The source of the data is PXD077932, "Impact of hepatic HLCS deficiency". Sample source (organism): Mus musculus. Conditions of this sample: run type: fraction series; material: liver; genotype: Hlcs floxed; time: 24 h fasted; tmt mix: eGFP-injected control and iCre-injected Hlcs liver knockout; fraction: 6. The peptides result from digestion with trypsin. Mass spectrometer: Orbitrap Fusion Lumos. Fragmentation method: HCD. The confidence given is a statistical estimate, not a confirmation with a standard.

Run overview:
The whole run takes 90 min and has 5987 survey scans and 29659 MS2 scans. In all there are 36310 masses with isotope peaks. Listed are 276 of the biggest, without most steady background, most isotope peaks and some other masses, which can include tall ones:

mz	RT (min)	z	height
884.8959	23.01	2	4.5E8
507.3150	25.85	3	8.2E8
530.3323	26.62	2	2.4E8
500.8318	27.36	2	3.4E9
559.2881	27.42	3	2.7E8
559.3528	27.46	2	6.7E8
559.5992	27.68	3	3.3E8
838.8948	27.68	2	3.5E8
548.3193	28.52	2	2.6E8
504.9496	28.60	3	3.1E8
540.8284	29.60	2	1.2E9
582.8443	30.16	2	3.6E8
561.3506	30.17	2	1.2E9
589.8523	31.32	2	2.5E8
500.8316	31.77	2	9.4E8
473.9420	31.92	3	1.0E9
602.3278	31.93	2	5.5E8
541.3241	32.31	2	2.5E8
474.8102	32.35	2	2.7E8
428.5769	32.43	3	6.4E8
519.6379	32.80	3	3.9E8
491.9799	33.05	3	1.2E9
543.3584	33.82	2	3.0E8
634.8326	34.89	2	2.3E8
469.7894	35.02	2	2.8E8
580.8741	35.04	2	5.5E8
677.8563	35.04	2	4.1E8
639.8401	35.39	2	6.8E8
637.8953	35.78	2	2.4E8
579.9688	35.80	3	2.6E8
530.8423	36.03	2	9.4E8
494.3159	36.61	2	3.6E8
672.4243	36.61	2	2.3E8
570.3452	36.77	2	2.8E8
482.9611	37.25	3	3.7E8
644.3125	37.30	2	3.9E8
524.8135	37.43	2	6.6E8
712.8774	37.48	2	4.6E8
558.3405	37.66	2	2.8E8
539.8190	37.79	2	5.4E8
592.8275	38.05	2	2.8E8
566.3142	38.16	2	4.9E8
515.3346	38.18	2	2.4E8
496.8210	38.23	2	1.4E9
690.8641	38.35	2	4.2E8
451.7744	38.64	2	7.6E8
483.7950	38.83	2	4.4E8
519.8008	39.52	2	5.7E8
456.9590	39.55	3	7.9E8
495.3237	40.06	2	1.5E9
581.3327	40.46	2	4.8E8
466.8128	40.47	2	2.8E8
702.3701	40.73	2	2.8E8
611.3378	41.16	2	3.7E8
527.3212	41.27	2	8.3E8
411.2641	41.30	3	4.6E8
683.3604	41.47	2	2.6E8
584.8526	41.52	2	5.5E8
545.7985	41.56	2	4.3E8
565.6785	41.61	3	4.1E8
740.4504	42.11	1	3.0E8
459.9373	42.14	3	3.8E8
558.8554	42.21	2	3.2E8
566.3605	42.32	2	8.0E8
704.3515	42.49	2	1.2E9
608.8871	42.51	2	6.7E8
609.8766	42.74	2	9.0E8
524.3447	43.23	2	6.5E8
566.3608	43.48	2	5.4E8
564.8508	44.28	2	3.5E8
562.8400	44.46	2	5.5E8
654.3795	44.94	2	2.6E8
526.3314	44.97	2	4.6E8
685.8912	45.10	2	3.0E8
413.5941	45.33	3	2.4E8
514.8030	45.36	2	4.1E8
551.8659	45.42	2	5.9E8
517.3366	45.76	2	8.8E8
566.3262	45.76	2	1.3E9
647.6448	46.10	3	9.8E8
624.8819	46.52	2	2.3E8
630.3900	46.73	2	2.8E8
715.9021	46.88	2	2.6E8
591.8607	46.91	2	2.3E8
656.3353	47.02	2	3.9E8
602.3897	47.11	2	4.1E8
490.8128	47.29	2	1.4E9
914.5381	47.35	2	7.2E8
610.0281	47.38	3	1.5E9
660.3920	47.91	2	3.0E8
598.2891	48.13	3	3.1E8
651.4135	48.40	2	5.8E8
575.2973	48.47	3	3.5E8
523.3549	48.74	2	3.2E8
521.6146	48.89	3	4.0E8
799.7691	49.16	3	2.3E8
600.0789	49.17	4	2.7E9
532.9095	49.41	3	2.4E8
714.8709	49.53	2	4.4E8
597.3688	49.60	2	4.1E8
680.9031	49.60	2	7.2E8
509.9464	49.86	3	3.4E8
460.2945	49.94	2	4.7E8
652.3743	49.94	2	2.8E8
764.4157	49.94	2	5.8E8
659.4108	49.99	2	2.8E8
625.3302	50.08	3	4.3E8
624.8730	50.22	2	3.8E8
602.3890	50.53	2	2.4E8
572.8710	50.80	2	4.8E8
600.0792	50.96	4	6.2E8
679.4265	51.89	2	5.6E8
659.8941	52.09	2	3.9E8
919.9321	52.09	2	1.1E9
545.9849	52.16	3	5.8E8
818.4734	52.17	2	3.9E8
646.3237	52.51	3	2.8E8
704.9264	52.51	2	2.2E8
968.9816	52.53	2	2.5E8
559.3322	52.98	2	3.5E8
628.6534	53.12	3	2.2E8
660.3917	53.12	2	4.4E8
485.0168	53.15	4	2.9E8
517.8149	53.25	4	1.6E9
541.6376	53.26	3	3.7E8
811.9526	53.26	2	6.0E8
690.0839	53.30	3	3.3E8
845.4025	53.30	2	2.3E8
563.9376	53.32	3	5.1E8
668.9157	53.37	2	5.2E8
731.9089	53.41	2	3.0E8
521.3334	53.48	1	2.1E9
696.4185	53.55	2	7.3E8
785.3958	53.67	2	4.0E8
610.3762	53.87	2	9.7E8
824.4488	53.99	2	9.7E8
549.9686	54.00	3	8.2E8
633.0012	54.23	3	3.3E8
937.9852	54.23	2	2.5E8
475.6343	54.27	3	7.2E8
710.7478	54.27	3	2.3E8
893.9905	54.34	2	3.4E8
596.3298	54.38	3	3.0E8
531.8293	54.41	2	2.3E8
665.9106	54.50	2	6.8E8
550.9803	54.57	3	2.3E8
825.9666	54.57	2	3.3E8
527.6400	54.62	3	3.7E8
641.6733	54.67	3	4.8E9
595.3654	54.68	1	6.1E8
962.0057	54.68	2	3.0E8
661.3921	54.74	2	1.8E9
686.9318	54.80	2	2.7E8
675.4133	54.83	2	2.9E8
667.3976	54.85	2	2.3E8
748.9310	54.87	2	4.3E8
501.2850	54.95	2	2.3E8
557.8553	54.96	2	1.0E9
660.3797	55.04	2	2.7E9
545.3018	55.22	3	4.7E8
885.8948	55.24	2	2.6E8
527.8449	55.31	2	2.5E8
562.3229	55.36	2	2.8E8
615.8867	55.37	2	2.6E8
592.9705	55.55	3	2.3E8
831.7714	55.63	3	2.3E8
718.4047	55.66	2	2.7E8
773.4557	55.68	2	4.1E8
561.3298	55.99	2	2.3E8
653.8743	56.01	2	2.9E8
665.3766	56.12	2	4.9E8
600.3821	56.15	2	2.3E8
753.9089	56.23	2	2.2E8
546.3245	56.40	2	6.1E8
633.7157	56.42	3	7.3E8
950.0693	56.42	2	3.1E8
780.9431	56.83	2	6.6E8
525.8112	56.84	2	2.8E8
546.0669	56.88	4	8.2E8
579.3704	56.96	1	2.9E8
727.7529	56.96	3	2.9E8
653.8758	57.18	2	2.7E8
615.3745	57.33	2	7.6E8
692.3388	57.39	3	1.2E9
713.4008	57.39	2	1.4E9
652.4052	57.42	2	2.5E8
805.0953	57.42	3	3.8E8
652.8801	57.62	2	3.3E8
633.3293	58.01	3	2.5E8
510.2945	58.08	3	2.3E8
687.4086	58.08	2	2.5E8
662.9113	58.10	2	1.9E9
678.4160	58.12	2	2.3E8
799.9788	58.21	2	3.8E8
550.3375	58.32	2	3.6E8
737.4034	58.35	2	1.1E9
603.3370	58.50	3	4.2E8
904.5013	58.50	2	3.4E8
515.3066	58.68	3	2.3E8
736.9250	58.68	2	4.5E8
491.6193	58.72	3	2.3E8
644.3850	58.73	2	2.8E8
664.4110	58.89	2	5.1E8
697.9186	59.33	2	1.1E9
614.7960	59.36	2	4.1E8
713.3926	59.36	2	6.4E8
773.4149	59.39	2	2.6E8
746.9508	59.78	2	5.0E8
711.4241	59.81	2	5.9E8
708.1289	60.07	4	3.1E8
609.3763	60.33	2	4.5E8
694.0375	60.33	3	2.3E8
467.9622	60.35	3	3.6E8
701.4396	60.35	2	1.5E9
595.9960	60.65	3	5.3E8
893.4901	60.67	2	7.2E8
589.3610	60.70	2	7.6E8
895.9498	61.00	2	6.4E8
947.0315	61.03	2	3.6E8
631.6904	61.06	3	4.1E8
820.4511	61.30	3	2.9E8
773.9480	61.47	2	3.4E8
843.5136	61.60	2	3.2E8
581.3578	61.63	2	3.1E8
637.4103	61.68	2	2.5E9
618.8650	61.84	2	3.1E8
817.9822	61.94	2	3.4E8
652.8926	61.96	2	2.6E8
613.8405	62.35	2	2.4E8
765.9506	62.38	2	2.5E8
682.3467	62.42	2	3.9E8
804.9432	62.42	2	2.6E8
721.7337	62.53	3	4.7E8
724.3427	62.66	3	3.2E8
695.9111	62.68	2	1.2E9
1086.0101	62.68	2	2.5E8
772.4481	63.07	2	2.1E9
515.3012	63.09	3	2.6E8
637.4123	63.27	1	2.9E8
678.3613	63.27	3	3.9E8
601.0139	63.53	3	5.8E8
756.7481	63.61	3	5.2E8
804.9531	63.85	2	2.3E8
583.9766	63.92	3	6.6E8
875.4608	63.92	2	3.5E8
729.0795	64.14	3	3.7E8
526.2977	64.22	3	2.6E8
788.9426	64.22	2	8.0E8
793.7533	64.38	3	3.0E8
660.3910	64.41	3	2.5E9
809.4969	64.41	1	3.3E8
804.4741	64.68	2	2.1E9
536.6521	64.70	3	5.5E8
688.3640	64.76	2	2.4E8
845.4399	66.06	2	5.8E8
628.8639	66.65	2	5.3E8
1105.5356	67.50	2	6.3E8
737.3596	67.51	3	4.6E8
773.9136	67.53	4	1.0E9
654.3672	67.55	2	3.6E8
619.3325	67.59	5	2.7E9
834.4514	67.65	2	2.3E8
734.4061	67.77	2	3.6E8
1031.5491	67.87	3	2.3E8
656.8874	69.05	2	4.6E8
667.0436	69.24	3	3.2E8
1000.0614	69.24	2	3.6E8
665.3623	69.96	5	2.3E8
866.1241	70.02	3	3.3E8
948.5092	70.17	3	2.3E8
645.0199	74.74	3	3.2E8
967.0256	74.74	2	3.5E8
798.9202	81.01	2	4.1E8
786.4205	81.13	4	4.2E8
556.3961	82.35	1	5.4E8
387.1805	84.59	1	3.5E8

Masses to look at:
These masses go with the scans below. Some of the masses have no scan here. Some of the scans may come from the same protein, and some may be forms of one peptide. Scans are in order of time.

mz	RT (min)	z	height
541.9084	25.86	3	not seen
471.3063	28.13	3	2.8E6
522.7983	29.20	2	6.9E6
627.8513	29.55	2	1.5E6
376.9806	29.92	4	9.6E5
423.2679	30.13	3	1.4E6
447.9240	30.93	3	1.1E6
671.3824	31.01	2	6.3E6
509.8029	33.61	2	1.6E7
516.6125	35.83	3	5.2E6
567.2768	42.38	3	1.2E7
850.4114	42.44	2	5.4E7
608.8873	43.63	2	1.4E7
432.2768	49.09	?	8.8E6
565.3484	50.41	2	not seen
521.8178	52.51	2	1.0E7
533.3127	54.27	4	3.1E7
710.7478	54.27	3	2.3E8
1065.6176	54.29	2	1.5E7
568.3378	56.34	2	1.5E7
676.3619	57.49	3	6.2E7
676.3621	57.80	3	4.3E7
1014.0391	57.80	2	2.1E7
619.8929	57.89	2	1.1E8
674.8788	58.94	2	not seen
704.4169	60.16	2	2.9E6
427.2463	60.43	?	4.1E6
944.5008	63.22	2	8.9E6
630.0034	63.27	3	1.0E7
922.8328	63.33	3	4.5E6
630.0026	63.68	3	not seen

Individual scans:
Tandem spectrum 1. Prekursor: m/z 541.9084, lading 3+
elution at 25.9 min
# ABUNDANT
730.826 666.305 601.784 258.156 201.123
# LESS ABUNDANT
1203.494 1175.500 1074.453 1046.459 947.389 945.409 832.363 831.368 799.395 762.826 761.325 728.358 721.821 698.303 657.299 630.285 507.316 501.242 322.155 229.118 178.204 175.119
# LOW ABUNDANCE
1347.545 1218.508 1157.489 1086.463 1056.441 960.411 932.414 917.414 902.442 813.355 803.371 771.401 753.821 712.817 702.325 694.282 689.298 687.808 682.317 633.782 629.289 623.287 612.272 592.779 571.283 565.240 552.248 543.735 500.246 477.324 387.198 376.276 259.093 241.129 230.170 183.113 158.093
Peaks accounted for: 730.826: y12-CH4SO++, 666.305: y11-CH4SO++, 601.784: y10-CH4SO++, 201.123: a2, 258.156: y2-CH4SO, 630.285: y5-CH4SO, 947.389: y8-CH4SO, 501.242: y4-CH4SO, 832.363: y7-CH4SO, 229.118: b2, 175.119: y1, 799.395: b7, 761.325: y6-CH4SO, 762.826: y12++, 728.358: b6, 322.155: y2, 698.303: y11++, 565.240: y4, 633.782: y10++, 694.282: y5, 771.401: a7, 387.198: y3-CH4SO, 753.821: y12-H2O++, 689.298: y11-H2O++, 158.093: y1-NH3
Likeliest peptide: VEEVRDAMENEM[Oxidation]R (0.99)

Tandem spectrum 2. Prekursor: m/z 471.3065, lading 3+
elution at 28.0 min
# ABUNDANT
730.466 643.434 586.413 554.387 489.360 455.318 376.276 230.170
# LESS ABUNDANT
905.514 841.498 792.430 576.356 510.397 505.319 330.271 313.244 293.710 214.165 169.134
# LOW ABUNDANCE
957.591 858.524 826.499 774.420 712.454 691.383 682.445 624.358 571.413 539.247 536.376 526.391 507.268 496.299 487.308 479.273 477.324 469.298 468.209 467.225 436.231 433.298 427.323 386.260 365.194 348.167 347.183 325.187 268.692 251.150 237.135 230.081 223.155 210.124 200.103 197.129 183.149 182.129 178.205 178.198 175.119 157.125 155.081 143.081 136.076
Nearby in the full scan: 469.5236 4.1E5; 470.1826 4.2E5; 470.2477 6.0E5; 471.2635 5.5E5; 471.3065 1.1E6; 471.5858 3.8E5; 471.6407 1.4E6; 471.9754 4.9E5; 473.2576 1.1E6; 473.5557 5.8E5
Peaks accounted for: 376.276: y1, 230.170: cleaved tag, 730.466: y5, 554.387: b3, 586.413: y3, 489.360: y2, 455.318: b2, 643.434: y4, 330.271: a1, 293.710: y3++, 169.134: int. PV-CO, 841.498: y6-NH3, 268.692: b3-H2O++, 682.445: b4, 536.376: b3-H2O, 427.323: a2, 197.129: int. PV, 155.081: int. GP, 526.391: a3, 325.187: int. PVQ, 858.524: y6, 712.454: y5-H2O, 826.499: b6, 957.591: y7
Likeliest peptide: K[TMT6plex]PVQSGPLK[TMT6plex] (0.95)

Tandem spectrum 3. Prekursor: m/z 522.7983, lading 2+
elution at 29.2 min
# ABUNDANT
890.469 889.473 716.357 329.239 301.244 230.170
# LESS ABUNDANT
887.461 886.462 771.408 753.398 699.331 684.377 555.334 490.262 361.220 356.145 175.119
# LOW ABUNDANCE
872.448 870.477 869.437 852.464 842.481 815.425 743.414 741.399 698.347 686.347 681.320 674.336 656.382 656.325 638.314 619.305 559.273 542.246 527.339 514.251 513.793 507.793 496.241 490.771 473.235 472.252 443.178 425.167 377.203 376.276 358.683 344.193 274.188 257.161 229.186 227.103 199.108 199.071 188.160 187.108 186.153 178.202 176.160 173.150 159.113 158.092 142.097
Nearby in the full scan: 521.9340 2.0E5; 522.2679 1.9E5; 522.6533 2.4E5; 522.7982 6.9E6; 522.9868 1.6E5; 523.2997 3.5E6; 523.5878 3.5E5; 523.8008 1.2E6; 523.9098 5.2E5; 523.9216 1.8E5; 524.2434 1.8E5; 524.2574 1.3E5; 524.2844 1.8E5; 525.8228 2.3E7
Peaks accounted for: 716.357: y6, 230.170: cleaved tag, 329.239: b1, 301.244: a1, 771.408: b5, 175.119: y1, 684.377: b4, 490.262: y4, 361.220: y3, 555.334: b3, 753.398: b5-H2O, 699.331: y6-NH3, 356.145: int. PEE, 443.178: int. PEES, 227.103: int. PE, 158.092: y1-NH3, 656.382: a4, 743.414: a5, 842.481: a6, 257.161: y2-NH3, 870.477: b6, 513.793: precursor-H2O++, 698.347: y6-H2O, 619.305: y5, 527.339: a3, 274.188: y2, 159.113: int. SV-CO, 542.246: int. PEESV, 344.193: y3-NH3, 199.108: int. PE-CO, 473.235: y4-NH3, 852.464: b6-H2O, 187.108: int. SV, 472.252: y4-H2O, 358.683: y6++
Likeliest peptide: [TMT6plex]-VPEESVR (0.99)

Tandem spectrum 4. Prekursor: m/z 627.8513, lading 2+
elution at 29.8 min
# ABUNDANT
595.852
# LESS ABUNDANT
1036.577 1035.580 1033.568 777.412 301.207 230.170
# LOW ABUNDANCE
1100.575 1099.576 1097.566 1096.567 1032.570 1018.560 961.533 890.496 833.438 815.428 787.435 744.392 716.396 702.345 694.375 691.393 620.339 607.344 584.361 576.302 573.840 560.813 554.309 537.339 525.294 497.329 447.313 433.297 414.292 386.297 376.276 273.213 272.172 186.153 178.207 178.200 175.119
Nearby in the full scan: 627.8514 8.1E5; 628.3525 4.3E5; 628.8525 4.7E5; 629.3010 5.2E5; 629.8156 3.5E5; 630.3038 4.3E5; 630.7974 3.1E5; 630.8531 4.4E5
Peaks accounted for: 595.852: precursor-CH4SO++, 230.170: cleaved tag, 777.412: y5-CH4SO, 301.207: b1, 890.496: y6-CH4SO, 694.375: y4, 414.292: b2, 273.213: a1, 386.297: a2, 607.344: y3, 376.276: y1, 447.313: y2, 497.329: b3-CH4SO, 744.392: b5-CH4SO, 815.428: b6-CH4SO, 584.361: b4-CH4SO
Likeliest peptide: [TMT6plex]-ALM[Oxidation]SC[Carbamidomethyl]AK[TMT6plex] (0.99)

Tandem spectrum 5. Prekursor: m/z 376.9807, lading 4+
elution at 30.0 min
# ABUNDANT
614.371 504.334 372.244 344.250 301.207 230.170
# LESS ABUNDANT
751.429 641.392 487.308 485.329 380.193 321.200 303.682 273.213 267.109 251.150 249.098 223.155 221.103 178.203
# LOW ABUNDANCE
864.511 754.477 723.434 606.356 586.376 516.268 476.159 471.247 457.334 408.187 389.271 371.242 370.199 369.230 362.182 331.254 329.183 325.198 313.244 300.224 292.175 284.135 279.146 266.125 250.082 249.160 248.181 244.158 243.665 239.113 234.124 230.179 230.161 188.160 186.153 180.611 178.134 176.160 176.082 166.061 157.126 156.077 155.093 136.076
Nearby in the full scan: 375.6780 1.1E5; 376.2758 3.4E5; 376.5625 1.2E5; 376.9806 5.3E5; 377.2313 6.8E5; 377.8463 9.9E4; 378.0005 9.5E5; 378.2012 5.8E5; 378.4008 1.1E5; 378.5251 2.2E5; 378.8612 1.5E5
Peaks accounted for: 372.244: b2, 301.207: b1, 230.170: cleaved tag, 614.371: b4, 504.334: y2, 344.250: a2, 485.329: b3, 249.098: int. EH-H2O, 273.213: a1, 487.308: y2-NH3, 641.392: y3, 223.155: int. HL-CO, 267.109: int. EH, 251.150: int. HL, 321.200: y3++, 751.429: b5, 380.193: int. IEH, 457.334: a3, 754.477: y4, 362.182: int. IEH-H2O, 586.376: a4, 723.434: a5, 244.158: y2-NH3++, 266.125: int. HQ, 864.511: b6, 239.113: int. EH-CO, 516.268: int. HLHQ, 369.230: y4-NH3++
Likeliest peptide: [TMT6plex]-AAIEHLHQK[TMT6plex] (0.99)

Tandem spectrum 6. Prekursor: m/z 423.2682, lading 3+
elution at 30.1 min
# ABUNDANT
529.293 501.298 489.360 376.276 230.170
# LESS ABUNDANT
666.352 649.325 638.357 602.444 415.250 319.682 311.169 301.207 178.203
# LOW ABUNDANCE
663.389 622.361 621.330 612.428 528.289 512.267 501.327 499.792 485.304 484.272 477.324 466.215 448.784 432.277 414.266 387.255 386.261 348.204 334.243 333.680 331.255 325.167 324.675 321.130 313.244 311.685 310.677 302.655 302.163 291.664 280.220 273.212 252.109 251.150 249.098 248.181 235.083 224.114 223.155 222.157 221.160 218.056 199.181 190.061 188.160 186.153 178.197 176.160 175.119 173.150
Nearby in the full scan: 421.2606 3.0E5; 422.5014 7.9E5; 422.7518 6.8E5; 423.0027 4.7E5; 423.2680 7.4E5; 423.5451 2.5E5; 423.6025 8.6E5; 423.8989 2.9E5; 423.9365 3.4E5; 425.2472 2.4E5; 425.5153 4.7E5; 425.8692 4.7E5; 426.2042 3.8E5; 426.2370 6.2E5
Peaks accounted for: 529.293: b3, 489.360: y2, 376.276: y1, 501.298: a3, 230.170: cleaved tag, 415.250: b2, 602.444: y3, 666.352: b4, 638.357: a4, 649.325: b4-NH3, 301.207: b1, 333.680: b4++, 325.167: b4-NH3++, 273.212: a1, 387.255: a2, 512.267: b3-NH3, 223.155: int. HI-CO, 251.150: int. HI, 324.675: b4-H2O++, 224.114: int. NH-CO, 252.109: int. NH
Likeliest peptide: [TMT6plex]-ANNHILK[TMT6plex] (0.98)

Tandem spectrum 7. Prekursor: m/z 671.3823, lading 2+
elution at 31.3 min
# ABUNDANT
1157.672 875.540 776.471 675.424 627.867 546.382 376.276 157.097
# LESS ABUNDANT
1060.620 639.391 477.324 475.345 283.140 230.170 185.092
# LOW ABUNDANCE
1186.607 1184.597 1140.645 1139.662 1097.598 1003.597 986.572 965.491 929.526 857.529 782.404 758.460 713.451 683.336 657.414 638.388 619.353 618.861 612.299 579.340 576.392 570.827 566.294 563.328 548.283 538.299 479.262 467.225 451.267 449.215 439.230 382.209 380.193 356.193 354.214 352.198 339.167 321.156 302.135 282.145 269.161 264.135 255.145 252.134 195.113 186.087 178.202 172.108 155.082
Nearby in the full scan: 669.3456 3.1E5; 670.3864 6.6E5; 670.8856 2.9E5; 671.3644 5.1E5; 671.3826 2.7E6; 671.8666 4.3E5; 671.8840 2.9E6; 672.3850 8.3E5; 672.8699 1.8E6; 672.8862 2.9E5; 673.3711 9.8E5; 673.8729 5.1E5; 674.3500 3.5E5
Peaks accounted for: 1157.672: y9, 776.471: y5, 157.097: a2, 627.867: y10++, 376.276: y1, 546.382: y3, 875.540: y6, 675.424: y4, 283.140: int. PGQ, 475.345: y2, 1060.620: y8, 185.092: b2, 230.170: cleaved tag, 380.193: int. PPGQ, 382.209: int. PGQV, 579.340: y9++, 264.135: b3-H2O, 467.225: b5, 1003.597: y7, 986.572: y7-NH3, 479.262: int. PPGQV, 566.294: b6, 548.283: b6-H2O, 282.145: b3, 1139.662: y9-H2O, 657.414: y4-H2O, 758.460: y5-H2O, 339.167: b4, 252.134: int. PPG, 439.230: a5, 186.087: int. GQ, 570.827: y9-NH3++, 538.299: a6, 612.299: int. PGQVTE, 449.215: b5-H2O, 321.156: b4-H2O, 619.353: y10-NH3++, 618.861: y10-H2O++, 1140.645: y9-NH3, 857.529: y6-H2O, 155.082: int. PG, 302.135: int. TEA, 195.113: int. PP
Likeliest peptide: SPPGQVTEAVK[TMT6plex] (0.99)

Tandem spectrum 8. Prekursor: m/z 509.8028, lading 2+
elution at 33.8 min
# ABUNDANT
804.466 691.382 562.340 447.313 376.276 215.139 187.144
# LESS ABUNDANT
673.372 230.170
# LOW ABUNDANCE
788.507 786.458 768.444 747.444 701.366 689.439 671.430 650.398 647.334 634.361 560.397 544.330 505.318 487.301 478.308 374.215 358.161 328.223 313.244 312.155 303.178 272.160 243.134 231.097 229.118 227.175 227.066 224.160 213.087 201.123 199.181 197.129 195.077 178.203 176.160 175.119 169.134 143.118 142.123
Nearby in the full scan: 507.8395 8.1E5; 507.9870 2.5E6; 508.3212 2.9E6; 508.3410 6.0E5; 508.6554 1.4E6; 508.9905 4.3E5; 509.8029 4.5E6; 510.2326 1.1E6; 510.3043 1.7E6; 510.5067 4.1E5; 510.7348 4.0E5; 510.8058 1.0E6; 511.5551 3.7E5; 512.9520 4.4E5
Peaks accounted for: 187.144: a2, 447.313: y2, 691.382: y4, 562.340: y3, 215.139: b2, 804.466: y5, 376.276: y1, 230.170: cleaved tag, 673.372: y4-H2O, 243.134: int. IE, 358.161: int. IED, 199.181: int. II-CO, 544.330: y3-H2O, 328.223: b3, 197.129: b2-H2O, 786.458: y5-H2O, 227.175: int. II
Likeliest peptide: TIIEDAK[TMT6plex] (0.98)

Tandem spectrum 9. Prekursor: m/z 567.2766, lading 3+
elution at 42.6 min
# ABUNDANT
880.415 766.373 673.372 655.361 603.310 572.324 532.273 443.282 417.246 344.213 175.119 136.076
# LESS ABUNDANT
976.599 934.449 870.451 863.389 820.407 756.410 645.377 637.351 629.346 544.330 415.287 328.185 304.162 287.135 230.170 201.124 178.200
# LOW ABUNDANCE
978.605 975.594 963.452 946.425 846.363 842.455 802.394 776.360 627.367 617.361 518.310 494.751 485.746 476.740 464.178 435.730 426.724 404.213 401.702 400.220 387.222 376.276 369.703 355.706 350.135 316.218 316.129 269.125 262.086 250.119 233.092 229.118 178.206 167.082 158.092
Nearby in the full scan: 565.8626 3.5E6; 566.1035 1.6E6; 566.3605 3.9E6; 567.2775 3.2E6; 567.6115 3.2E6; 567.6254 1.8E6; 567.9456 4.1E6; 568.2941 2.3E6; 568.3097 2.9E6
Peaks accounted for: 603.310: y5, 572.324: b3, 443.282: b2, 417.246: y3, 655.361: b4-H2O, 532.273: y4, 344.213: b1, 673.372: b4, 136.076: immonium Y, 175.119: y1, 880.415: y7, 766.373: y6, 415.287: a2, 230.170: cleaved tag, 863.389: y7-NH3, 544.330: a3, 820.407: b5, 934.449: b6, 645.377: a4, 870.451: b6-CH4SO, 287.135: y2-NH3, 304.162: y2, 756.410: b5-CH4SO, 201.124: int. VE-CO, 350.135: int. YAD, 316.218: a1, 963.452: y8-CH4SO, 158.092: y1-NH3, 400.220: y3-NH3, 262.086: int. M[Oxidation]N, 464.178: int. NYAD, 229.118: int. VE, 802.394: b5-H2O
Likeliest peptide: [TMT6plex]-NVETM[Oxidation]NYADIER (0.99)

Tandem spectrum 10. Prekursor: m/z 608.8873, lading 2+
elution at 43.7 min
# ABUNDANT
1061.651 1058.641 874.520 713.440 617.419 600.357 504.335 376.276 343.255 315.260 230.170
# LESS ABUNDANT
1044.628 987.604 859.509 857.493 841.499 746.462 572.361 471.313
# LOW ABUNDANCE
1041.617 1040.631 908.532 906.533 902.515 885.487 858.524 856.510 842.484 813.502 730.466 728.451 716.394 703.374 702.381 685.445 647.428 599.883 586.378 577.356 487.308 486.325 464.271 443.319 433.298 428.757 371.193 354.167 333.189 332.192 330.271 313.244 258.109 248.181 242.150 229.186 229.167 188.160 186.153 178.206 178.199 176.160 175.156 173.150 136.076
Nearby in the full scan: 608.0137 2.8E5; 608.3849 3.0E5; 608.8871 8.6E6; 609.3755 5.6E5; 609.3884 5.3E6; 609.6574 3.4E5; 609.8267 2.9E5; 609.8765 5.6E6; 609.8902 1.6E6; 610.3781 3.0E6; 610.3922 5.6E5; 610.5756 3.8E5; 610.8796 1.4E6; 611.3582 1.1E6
Peaks accounted for: 230.170: cleaved tag, 600.357: b4, 504.335: y2, 713.440: b5, 376.276: y1, 617.419: y3, 746.462: y4, 471.313: b3, 841.499: b6, 572.361: a4, 685.445: a5, 487.308: y2-NH3, 599.883: precursor-H2O++, 371.193: int. ELQ, 813.502: a6, 443.319: a3, 728.451: y4-H2O, 486.325: y2-H2O
Likeliest peptide: [TMT6plex]-VAAELQK[TMT6plex] (0.80); else none of these (0.20)

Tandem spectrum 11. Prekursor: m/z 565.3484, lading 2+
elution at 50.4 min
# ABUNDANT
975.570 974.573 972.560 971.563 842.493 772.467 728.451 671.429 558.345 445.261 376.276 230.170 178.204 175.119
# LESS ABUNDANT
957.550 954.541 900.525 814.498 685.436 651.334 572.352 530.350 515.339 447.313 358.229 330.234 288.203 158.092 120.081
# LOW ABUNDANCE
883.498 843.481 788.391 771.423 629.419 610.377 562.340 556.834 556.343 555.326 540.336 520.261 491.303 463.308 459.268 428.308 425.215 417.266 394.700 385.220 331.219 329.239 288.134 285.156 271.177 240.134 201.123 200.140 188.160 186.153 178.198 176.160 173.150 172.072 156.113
Peaks accounted for: 842.493: b6, 230.170: cleaved tag, 558.345: b3, 175.119: y1, 772.467: y7, 728.451: b5, 671.429: b4, 445.261: b2, 358.229: b1, 330.234: a1, 530.350: a3, 814.498: a6, 572.352: y5, 685.436: y6, 158.092: y1-NH3, 288.203: y2, 556.834: precursor-NH3++, 271.177: y2-NH3, 459.268: y4, 385.220: y3-NH3, 556.343: precursor-H2O++, 285.156: int. LGN, 201.123: int. SL, 172.072: int. GN, 417.266: a2, 540.336: b3-H2O, 555.326: y5-NH3
Likeliest peptide: [TMT6plex]-QSLLGNIR (0.99)

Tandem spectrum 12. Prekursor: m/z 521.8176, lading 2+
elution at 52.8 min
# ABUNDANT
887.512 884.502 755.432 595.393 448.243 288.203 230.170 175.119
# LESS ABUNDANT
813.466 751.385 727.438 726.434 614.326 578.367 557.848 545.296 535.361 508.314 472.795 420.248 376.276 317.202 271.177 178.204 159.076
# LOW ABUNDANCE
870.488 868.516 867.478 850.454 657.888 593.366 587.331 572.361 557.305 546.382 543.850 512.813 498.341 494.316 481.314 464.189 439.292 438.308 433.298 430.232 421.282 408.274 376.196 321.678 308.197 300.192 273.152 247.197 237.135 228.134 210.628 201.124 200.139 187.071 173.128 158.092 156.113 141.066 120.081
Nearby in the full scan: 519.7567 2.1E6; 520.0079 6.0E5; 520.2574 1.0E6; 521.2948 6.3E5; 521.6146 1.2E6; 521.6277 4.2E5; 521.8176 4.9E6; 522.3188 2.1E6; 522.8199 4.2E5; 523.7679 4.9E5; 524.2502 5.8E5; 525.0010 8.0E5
Peaks accounted for: 448.243: b2, 175.119: y1, 755.432: b5, 288.203: y2, 595.393: y5, 230.170: cleaved tag, 727.438: a5, 578.367: y5-NH3, 420.248: a2, 545.296: b3, 271.177: y2-NH3, 308.197: int. PPL, 421.282: int. PPLL, 158.092: y1-NH3, 868.516: b6, 498.341: y4, 481.314: y4-NH3, 430.232: b2-H2O, 512.813: precursor-H2O++
Likeliest peptide: [TMT6plex]-MSPPLLR (0.25); else [TMT6plex]-SMPLPLR (0.20); else [TMT6plex]-MSPLPLR (0.10); else none of these (0.45)
The order of two neighbouring residues is in doubt.

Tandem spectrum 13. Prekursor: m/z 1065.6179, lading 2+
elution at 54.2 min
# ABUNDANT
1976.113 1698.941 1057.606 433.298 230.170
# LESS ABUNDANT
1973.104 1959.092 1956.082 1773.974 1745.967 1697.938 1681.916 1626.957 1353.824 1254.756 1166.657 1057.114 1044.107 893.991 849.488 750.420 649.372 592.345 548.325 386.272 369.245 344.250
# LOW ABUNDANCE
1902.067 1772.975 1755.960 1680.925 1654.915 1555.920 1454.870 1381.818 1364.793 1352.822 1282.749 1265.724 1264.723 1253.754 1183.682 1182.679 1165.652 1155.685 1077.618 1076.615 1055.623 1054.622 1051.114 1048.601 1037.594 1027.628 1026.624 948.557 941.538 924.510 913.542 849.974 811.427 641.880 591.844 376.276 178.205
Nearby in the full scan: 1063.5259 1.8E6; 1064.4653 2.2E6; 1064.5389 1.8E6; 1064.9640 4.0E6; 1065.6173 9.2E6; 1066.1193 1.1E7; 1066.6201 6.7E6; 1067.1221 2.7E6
Peaks accounted for: 433.298: y2, 230.170: cleaved tag, 1057.114: precursor-NH3++, 1697.938: b14, 750.420: y5, 386.272: b1, 849.488: y6, 1681.916: b14-NH3 iso1, 649.372: y4, 548.325: y3, 1166.657: b9-NH3 iso1, 1165.652: b9-NH3, 376.276: y1, 924.510: b7-NH3, 1265.724: b10-NH3 iso1, 591.844: b9++, 1680.925: b14-NH3, 1077.618: y8 iso1, 948.557: y7, 1183.682: b9 iso1, 1037.594: b8-NH3, 1182.679: b9, 1076.615: y8, 811.427: b6-NH3, 913.542: a7, 1027.628: a8 iso1, 1026.624: a8, 1264.723: b10-NH3, 941.538: b7, 1054.622: b8
Likeliest peptide: [TMT6plex]-RPNSGSLIQVVTTDGK[TMT6plex] (0.99)

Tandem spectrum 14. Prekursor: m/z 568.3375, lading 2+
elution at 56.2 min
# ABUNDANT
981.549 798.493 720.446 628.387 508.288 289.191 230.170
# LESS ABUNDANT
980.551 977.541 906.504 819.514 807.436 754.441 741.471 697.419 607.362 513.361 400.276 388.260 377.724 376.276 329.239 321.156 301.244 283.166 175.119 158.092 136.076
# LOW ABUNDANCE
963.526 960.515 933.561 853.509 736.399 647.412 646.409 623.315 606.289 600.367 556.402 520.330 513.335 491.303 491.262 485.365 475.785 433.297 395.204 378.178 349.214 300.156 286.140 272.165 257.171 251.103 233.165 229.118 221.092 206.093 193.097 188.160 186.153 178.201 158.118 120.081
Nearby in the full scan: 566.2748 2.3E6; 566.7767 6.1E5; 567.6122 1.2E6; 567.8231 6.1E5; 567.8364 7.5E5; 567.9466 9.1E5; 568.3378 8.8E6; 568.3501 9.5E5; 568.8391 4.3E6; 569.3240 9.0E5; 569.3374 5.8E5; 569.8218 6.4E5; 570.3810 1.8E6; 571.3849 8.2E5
Peaks accounted for: 508.288: y4, 628.387: b4, 230.170: cleaved tag, 798.493: b6, 136.076: immonium Y, 807.436: y7, 175.119: y1, 400.276: b2, 329.239: b1, 301.244: a1, 513.361: b3, 741.471: b5, 158.092: y1-NH3, 321.156: y2-NH3, 378.178: y3-NH3, 491.262: y4-NH3, 193.097: int. GY-CO, 623.315: y5, 300.156: int. AID, 395.204: y3, 606.289: y5-NH3, 485.365: a3, 736.399: y6, 229.118: int. ID, 221.092: int. GY, 286.140: int. DLG
Likeliest peptide: [TMT6plex]-VAIDLGYR (0.99)

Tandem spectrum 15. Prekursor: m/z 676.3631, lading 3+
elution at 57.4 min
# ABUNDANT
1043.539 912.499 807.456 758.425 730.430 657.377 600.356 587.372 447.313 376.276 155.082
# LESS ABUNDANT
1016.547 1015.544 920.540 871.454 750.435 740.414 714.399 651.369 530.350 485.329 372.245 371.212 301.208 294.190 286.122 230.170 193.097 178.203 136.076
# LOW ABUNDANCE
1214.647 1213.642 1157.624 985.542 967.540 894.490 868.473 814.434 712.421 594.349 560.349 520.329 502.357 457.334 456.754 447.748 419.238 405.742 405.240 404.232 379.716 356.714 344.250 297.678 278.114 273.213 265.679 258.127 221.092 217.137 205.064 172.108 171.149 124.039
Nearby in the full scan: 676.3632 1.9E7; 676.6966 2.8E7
Peaks accounted for: 758.425: b6, 912.499: b8, 587.372: y4-CH4SO, 807.456: y6-CH4SO, 600.356: b4, 447.313: y2, 657.377: b5, 376.276: y1, 730.430: a6, 155.082: int. PG, 1043.539: b9, 230.170: cleaved tag, 651.369: y4, 740.414: b6-H2O, 136.076: immonium Y, 372.245: b2, 871.454: y6, 750.435: y5-CH4SO, 485.329: b3, 286.122: int. PGM, 530.350: y3-CH4SO, 1016.547: a9 iso1, 1015.544: a9, 301.208: b1, 920.540: y7-CH4SO, 193.097: int. GY-CO, 594.349: y3, 265.679: y3-CH4SO++, 814.434: y5, 273.213: a1, 278.114: int. GYG, 894.490: b8-H2O, 1213.642: b11, 221.092: int. GY, 297.678: y3++, 205.064: int. GM[Oxidation], 344.250: a2, 457.334: a3
Likeliest peptide: [TMT6plex]-AALDGTPGMIGYGM[Oxidation]AK[TMT6plex] (0.99)

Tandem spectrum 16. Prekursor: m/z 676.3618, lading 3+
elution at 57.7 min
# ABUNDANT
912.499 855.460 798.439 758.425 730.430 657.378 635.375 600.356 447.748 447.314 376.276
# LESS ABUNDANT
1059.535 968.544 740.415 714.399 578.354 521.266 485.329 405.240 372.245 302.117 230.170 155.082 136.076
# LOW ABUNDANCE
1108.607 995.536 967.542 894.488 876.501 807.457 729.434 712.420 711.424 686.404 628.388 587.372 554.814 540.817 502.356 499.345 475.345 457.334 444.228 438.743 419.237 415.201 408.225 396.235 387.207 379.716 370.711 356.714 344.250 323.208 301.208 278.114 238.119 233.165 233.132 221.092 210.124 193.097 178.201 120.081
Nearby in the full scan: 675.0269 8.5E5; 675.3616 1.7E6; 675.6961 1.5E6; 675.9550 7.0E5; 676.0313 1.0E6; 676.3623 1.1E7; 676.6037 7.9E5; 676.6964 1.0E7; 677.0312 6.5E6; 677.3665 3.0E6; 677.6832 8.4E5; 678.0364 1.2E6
The same precursor as scan 15 and at about the same time. A modification may sit on another residue here, which would move the fragments between the two sites. The peaks in common include scan 15's b2, b3, b4, b5, b6, b8, y1 and y2.
Peaks accounted for: 758.425: b6, 635.375: y4, 447.314: y2, 600.356: b4, 730.430: a6, 657.378: b5, 376.276: y1, 798.439: y5, 912.499: b8, 302.117: int. PGM[Oxidation], 740.415: b6-H2O, 230.170: cleaved tag, 578.354: y3, 372.245: b2, 1059.535: b9, 485.329: b3, 968.544: y7, 155.082: int. PG, 136.076: immonium Y, 301.208: b1, 995.536: b9-CH4SO, 894.488: b8-H2O, 1108.607: y9-CH4SO, 193.097: int. GY-CO, 278.114: int. GYG, 457.334: a3, 415.201: int. PGM[Oxidation]I, 221.092: int. GY, 344.250: a2
Likeliest peptide: [TMT6plex]-AALDGTPGM[Oxidation]IGYGMAK[TMT6plex] (0.99)

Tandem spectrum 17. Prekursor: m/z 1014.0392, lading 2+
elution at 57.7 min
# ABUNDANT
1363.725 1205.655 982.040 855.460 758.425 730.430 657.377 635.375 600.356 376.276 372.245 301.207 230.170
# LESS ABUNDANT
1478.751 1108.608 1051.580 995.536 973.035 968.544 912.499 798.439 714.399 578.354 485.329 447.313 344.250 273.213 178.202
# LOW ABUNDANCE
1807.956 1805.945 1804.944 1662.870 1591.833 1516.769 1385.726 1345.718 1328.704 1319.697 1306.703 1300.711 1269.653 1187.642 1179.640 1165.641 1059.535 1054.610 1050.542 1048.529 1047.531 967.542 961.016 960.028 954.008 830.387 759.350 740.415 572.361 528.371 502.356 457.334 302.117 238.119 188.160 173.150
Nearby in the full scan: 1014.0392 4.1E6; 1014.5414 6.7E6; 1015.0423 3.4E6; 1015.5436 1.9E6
Same neutral mass as scan 16, at another charge and at about the same time. Shared peaks include scan 16's b8, b9, y1, y2, y3, y4, y5 and y7.
Peaks accounted for: 1205.655: y10-CH4SO, 600.356: b4, 982.040: precursor-CH4SO++, 758.425: b6, 230.170: cleaved tag, 855.460: y6, 372.245: b2, 730.430: a6, 635.375: y4, 1363.725: y12-CH4SO, 657.377: b5, 301.207: b1, 376.276: y1, 447.313: y2, 968.544: y7, 485.329: b3, 798.439: y5, 1108.608: y9-CH4SO, 273.213: a1, 912.499: b8, 995.536: b9-CH4SO, 578.354: y3, 344.250: a2, 1478.751: y13-CH4SO, 1051.580: y8-CH4SO, 457.334: a3, 1269.653: y10, 740.415: b6-H2O, 572.361: a4, 1165.641: b11-CH4SO, 1662.870: y15-CH4SO, 1306.703: y11-CH4SO, 1059.535: b9, 1591.833: y14-CH4SO, 1385.726: b13-CH4SO, 1328.704: b12-CH4SO, 302.117: int. PGM[Oxidation], 1516.769: b14-CH4SO
Likeliest peptide: [TMT6plex]-AALDGTPGM[Oxidation]IGYGMAK[TMT6plex] (0.99)

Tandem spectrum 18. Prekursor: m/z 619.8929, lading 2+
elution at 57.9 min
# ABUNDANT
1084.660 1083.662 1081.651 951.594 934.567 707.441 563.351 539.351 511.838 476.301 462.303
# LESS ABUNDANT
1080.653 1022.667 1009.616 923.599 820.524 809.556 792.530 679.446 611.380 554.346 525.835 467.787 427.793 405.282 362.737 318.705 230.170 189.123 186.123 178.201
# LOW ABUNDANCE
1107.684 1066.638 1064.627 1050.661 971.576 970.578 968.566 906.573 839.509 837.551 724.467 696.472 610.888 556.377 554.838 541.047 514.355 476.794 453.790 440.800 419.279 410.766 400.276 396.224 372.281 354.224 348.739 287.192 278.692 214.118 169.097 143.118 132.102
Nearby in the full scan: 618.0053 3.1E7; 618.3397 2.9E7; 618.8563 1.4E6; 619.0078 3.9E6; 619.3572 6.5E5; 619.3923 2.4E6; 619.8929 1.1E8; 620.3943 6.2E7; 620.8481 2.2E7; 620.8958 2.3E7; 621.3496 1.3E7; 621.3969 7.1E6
Peaks accounted for: 476.301: b7++, 707.441: b5-NH3, 951.594: b7, 934.567: b7-NH3, 539.351: b3-NH3, 820.524: b6-NH3, 554.346: b9++, 1022.667: a8, 809.556: a6, 525.835: b8++, 923.599: a7, 189.123: y2, 186.123: int. NV-CO, 467.787: b7-NH3++, 230.170: cleaved tag, 611.380: precursor-NH3++, 362.737: b5++, 837.551: b6, 354.224: b5-NH3++, 419.279: b6++, 400.276: b2, 556.377: b3, 724.467: b5, 214.118: int. NV, 396.224: int. PAIN, 132.102: y1, 1107.684: b9, 372.281: a2, 696.472: a5, 287.192: b1, 169.097: int. PA, 610.888: precursor-H2O++, 410.766: b6-NH3++, 1050.661: b8, 839.509: y8
Likeliest peptide: [TMT6plex]-GIRPAINVGL (0.99)

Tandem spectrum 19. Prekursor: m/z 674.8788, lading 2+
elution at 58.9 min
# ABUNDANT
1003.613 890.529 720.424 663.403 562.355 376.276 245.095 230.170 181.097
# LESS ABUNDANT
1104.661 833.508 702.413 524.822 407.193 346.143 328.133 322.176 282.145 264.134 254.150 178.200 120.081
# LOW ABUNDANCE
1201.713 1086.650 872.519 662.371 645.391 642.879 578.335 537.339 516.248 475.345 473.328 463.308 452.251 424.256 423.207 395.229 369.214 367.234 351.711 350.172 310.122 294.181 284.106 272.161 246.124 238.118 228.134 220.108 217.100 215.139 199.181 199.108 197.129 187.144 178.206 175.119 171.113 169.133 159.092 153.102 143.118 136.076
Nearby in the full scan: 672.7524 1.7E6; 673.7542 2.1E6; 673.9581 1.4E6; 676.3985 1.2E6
Peaks accounted for: 720.424: y4, 890.529: y6, 376.276: y1, 562.355: y2, 181.097: b2-CH4SO, 230.170: cleaved tag, 245.095: b2, 1003.613: y7, 663.403: y3, 833.508: y5, 328.133: b3-H2O, 282.145: b3-CH4SO, 1104.661: y8, 346.143: b3, 702.413: y4-H2O, 254.150: int. TLG-H2O, 872.519: y6-H2O, 642.879: precursor-CH4SO++, 187.144: int. TL-CO, 199.108: int. PT, 452.251: b5-CH4SO, 171.113: int. LG, 272.161: int. TLG, 1086.650: y8-H2O, 228.134: int. GLG, 369.214: int. PTLG, 1201.713: y9, 215.139: int. TL, 516.248: b5, 217.100: a2, 645.391: y3-H2O, 197.129: int. TL-H2O, 159.092: immonium W, 395.229: b4-CH4SO, 143.118: int. LG-CO
Likeliest peptide: M[Oxidation]PTLGLGTWK[TMT6plex] (0.99)

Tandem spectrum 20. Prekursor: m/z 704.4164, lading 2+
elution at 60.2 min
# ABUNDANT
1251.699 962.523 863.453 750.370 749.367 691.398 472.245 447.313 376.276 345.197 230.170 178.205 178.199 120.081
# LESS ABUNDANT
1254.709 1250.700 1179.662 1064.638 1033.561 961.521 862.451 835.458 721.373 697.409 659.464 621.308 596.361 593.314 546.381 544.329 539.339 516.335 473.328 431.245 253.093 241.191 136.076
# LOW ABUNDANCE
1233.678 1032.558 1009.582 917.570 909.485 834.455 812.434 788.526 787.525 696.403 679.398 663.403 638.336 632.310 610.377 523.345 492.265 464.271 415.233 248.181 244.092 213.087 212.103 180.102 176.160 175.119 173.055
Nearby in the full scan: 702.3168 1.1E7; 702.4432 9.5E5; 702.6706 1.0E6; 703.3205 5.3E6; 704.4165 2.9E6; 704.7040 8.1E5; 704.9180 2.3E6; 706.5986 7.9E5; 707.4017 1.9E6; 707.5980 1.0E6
Peaks accounted for: 376.276: y1, 230.170: cleaved tag, 447.313: y2, 749.367: b4, 120.081: immonium F, 345.197: b1, 862.451: b5, 546.381: y3, 621.308: b3, 961.521: b6, 593.314: a3, 659.464: y4, 721.373: a4, 464.271: a2, 787.525: y5, 492.265: b2, 834.455: a5, 1032.558: b7
Likeliest peptide: [TMT6plex]-DFEQLVAK[TMT6plex] (0.99)

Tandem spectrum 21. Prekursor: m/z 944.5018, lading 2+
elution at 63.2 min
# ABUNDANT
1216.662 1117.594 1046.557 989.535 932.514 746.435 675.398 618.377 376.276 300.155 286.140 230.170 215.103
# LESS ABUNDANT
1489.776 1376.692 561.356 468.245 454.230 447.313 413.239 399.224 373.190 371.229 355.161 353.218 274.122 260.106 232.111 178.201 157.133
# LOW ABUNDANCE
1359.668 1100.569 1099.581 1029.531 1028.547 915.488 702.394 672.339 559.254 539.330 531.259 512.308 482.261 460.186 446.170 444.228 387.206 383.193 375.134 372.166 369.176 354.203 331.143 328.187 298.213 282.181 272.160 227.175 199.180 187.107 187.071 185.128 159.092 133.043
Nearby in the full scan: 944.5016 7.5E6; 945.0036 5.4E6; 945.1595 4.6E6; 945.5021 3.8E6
Peaks accounted for: 1117.594: y10, 675.398: y5, 1046.557: y9, 746.435: y6, 286.140: b3, 215.103: b2, 230.170: cleaved tag, 376.276: y1, 989.535: y8, 300.155: int. DAI, 1216.662: y11, 932.514: y7, 618.377: y4, 1376.692: y12, 447.313: y2, 399.224: b4, 561.356: y3, 274.122: int. LC[Carbamidomethyl], 371.229: a4, 232.111: int. C[Carbamidomethyl]V-CO, 413.239: int. DAIL, 260.106: int. C[Carbamidomethyl]V, 1489.776: y13, 157.133: int. AI-CO, 373.190: int. LC[Carbamidomethyl]V, 331.143: int. C[Carbamidomethyl]VA, 1029.531: y9-NH3, 1100.569: y10-NH3, 133.043: immonium C(cam), 159.092: immonium W, 187.071: int. DA, 512.308: b5, 372.166: int. AGGW, 187.107: a2, 185.128: int. AI, 1359.668: y12-NH3, 672.339: b6, 387.206: int. ILC[Carbamidomethyl], 227.175: int. IL, 298.213: int. AIL, 444.228: int. LC[Carbamidomethyl]VA, 915.488: y7-NH3, 199.180: int. IL-CO
Likeliest peptide: VDAILC[Carbamidomethyl]VAGGWAGGNAK[TMT6plex] (0.99)

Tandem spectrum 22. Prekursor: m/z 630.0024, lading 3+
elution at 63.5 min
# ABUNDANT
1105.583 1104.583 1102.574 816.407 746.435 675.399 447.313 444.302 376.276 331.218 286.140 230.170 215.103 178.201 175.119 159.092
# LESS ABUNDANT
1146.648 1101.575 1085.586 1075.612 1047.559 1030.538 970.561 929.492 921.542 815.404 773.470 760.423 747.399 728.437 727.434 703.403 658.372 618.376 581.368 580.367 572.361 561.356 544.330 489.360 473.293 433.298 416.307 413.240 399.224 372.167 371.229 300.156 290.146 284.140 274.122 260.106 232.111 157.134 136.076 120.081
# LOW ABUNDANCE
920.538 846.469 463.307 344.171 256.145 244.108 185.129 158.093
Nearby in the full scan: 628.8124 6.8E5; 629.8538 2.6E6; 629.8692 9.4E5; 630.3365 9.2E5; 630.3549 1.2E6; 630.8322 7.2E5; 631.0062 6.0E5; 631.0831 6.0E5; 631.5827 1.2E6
Same neutral mass as scan 21, at another charge and at about the same time. The peaks in common include that scan's b3, b4, y1, y2, y3, y4, y5 and y6.
Peaks accounted for: 376.276: y1, 675.399: y5, 159.092: immonium W, 230.170: cleaved tag, 286.140: b3, 447.313: y2, 215.103: b2, 746.435: y6, 618.376: y4, 658.372: y5-NH3, 561.356: y3, 300.156: int. DAI, 399.224: b4, 371.229: a4, 544.330: y3-NH3, 413.240: int. DAIL, 372.167: int. AGGW
Likeliest peptide: VDAILC[Carbamidomethyl]VAGGWAGGNAK[TMT6plex] (0.99)

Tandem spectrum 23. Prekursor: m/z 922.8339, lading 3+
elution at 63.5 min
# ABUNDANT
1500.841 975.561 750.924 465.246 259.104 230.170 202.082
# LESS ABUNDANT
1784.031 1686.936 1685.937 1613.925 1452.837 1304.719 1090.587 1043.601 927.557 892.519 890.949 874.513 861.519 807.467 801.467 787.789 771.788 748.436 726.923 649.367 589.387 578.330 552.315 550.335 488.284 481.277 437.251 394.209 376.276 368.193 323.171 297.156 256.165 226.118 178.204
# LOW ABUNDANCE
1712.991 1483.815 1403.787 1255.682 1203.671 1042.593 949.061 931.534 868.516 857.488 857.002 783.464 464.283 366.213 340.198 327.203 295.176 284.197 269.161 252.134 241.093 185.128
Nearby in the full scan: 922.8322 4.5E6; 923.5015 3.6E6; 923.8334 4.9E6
Peaks accounted for: 1500.841: y11, 750.924: y11++, 975.561: y6, 230.170: cleaved tag, 202.082: b2, 259.104: b3, 1613.925: y12, 488.284: y6++, 376.276: y1, 1304.719: y9, 892.519: y14++, 807.467: y12++, 874.513: y5, 1784.031: y14, 256.165: int. AAI, 1090.587: y7, 857.488: y5-NH3, 1483.815: y11-NH3, 949.061: y15++, 1203.671: y8, 857.002: y13++, 1403.787: y10, 185.128: int. AI, 241.093: b3-H2O, 1712.991: y13, 284.197: int. IAV, 327.203: int. AAAI
Likeliest peptide: NSGMPP[Oxidation]GAAAIAVLPVTLDTPMNRK[TMT6plex] (0.55); else NSGM[Oxidation]PPGAAAIAVLPVTLDTPMNRK[TMT6plex] (0.40)
The doubt is over which residue is modified.

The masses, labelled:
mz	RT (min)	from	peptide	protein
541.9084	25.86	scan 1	VEEVRDAMENEM[Oxidation]R	Immt
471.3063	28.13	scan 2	K[TMT6plex]PVQSGPLK[TMT6plex]	Immt
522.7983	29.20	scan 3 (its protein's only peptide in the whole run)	[TMT6plex]-VPEESVR	Hdac6 (rests on one peptide)
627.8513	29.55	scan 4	[TMT6plex]-ALM[Oxidation]SC[Carbamidomethyl]AK[TMT6plex]	Akr1b1
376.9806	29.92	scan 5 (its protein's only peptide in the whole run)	[TMT6plex]-AAIEHLHQK[TMT6plex]	Tmcc2 (rests on one peptide)
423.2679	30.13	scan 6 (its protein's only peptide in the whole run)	[TMT6plex]-ANNHILK[TMT6plex]	Serpind1 (rests on one peptide)
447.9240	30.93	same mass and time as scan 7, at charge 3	SPPGQVTEAVK[TMT6plex]	Akr1b1
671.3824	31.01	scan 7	SPPGQVTEAVK[TMT6plex]	Akr1b1
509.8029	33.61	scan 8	TIIEDAK[TMT6plex]	Immt
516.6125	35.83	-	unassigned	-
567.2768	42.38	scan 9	[TMT6plex]-NVETM[Oxidation]NYADIER	Dlst
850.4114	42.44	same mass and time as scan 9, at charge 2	[TMT6plex]-NVETM[Oxidation]NYADIER	Dlst
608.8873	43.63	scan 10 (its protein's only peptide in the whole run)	[TMT6plex]-VAAELQK[TMT6plex] (uncertain)	Trub2, if the peptide is right (rests on one peptide)
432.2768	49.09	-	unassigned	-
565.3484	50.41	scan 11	[TMT6plex]-QSLLGNIR	Atp5f1a
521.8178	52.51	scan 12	[TMT6plex]-MSPPLLR (only a guess)	-
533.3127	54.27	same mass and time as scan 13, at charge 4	[TMT6plex]-RPNSGSLIQVVTTDGK[TMT6plex]	Qdpr
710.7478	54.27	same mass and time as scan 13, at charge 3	[TMT6plex]-RPNSGSLIQVVTTDGK[TMT6plex]	Qdpr
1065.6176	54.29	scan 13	[TMT6plex]-RPNSGSLIQVVTTDGK[TMT6plex]	Qdpr
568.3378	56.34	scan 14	[TMT6plex]-VAIDLGYR	Akr1b1
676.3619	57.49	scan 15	[TMT6plex]-AALDGTPGMIGYGM[Oxidation]AK[TMT6plex]	Qdpr
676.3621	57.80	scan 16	[TMT6plex]-AALDGTPGM[Oxidation]IGYGMAK[TMT6plex]	Qdpr
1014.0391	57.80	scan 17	[TMT6plex]-AALDGTPGM[Oxidation]IGYGMAK[TMT6plex]	Qdpr
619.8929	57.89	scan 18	[TMT6plex]-GIRPAINVGL	Atp5f1a
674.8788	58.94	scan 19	M[Oxidation]PTLGLGTWK[TMT6plex]	Akr1b1
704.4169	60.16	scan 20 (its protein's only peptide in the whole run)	[TMT6plex]-DFEQLVAK[TMT6plex]	Tbc1d8b (rests on one peptide)
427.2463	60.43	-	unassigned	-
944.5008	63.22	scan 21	VDAILC[Carbamidomethyl]VAGGWAGGNAK[TMT6plex]	Qdpr
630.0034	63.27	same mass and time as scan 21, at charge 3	VDAILC[Carbamidomethyl]VAGGWAGGNAK[TMT6plex]	Qdpr
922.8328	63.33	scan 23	NSGMPP[Oxidation]GAAAIAVLPVTLDTPMNRK[TMT6plex] (site uncertain)	Qdpr
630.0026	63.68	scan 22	VDAILC[Carbamidomethyl]VAGGWAGGNAK[TMT6plex]	Qdpr

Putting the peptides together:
- Scans 1, 2 and 8: 3 peptides of MICOS complex subunit Mic60 (Immt, Q8CAQ8). These scans cover residues 102-110, 306-312 and 467-479 of its 757 residues.
- Scans 4, 7, 14 and 19: 4 peptides of Aldo-keto reductase family 1 member B1 (Akr1b1, P45376). These scans cover residues 13-41 and 300-306 of its 316 residues.
- Scans 11 and 18: 2 peptides of ATP synthase F(1) complex subunit alpha, mitochondrial (Atp5f1a, Q03265). These scans cover residues 403-412 and 520-527 of its 553 residues.
- Scans 13, 15, 16, 17, 21, 22 and 23: 4 peptides of Dihydropteridine reductase (Qdpr, Q8BVI4). These scans cover residues 77-93, 136-151, 165-189 and 218-233 of its 241 residues.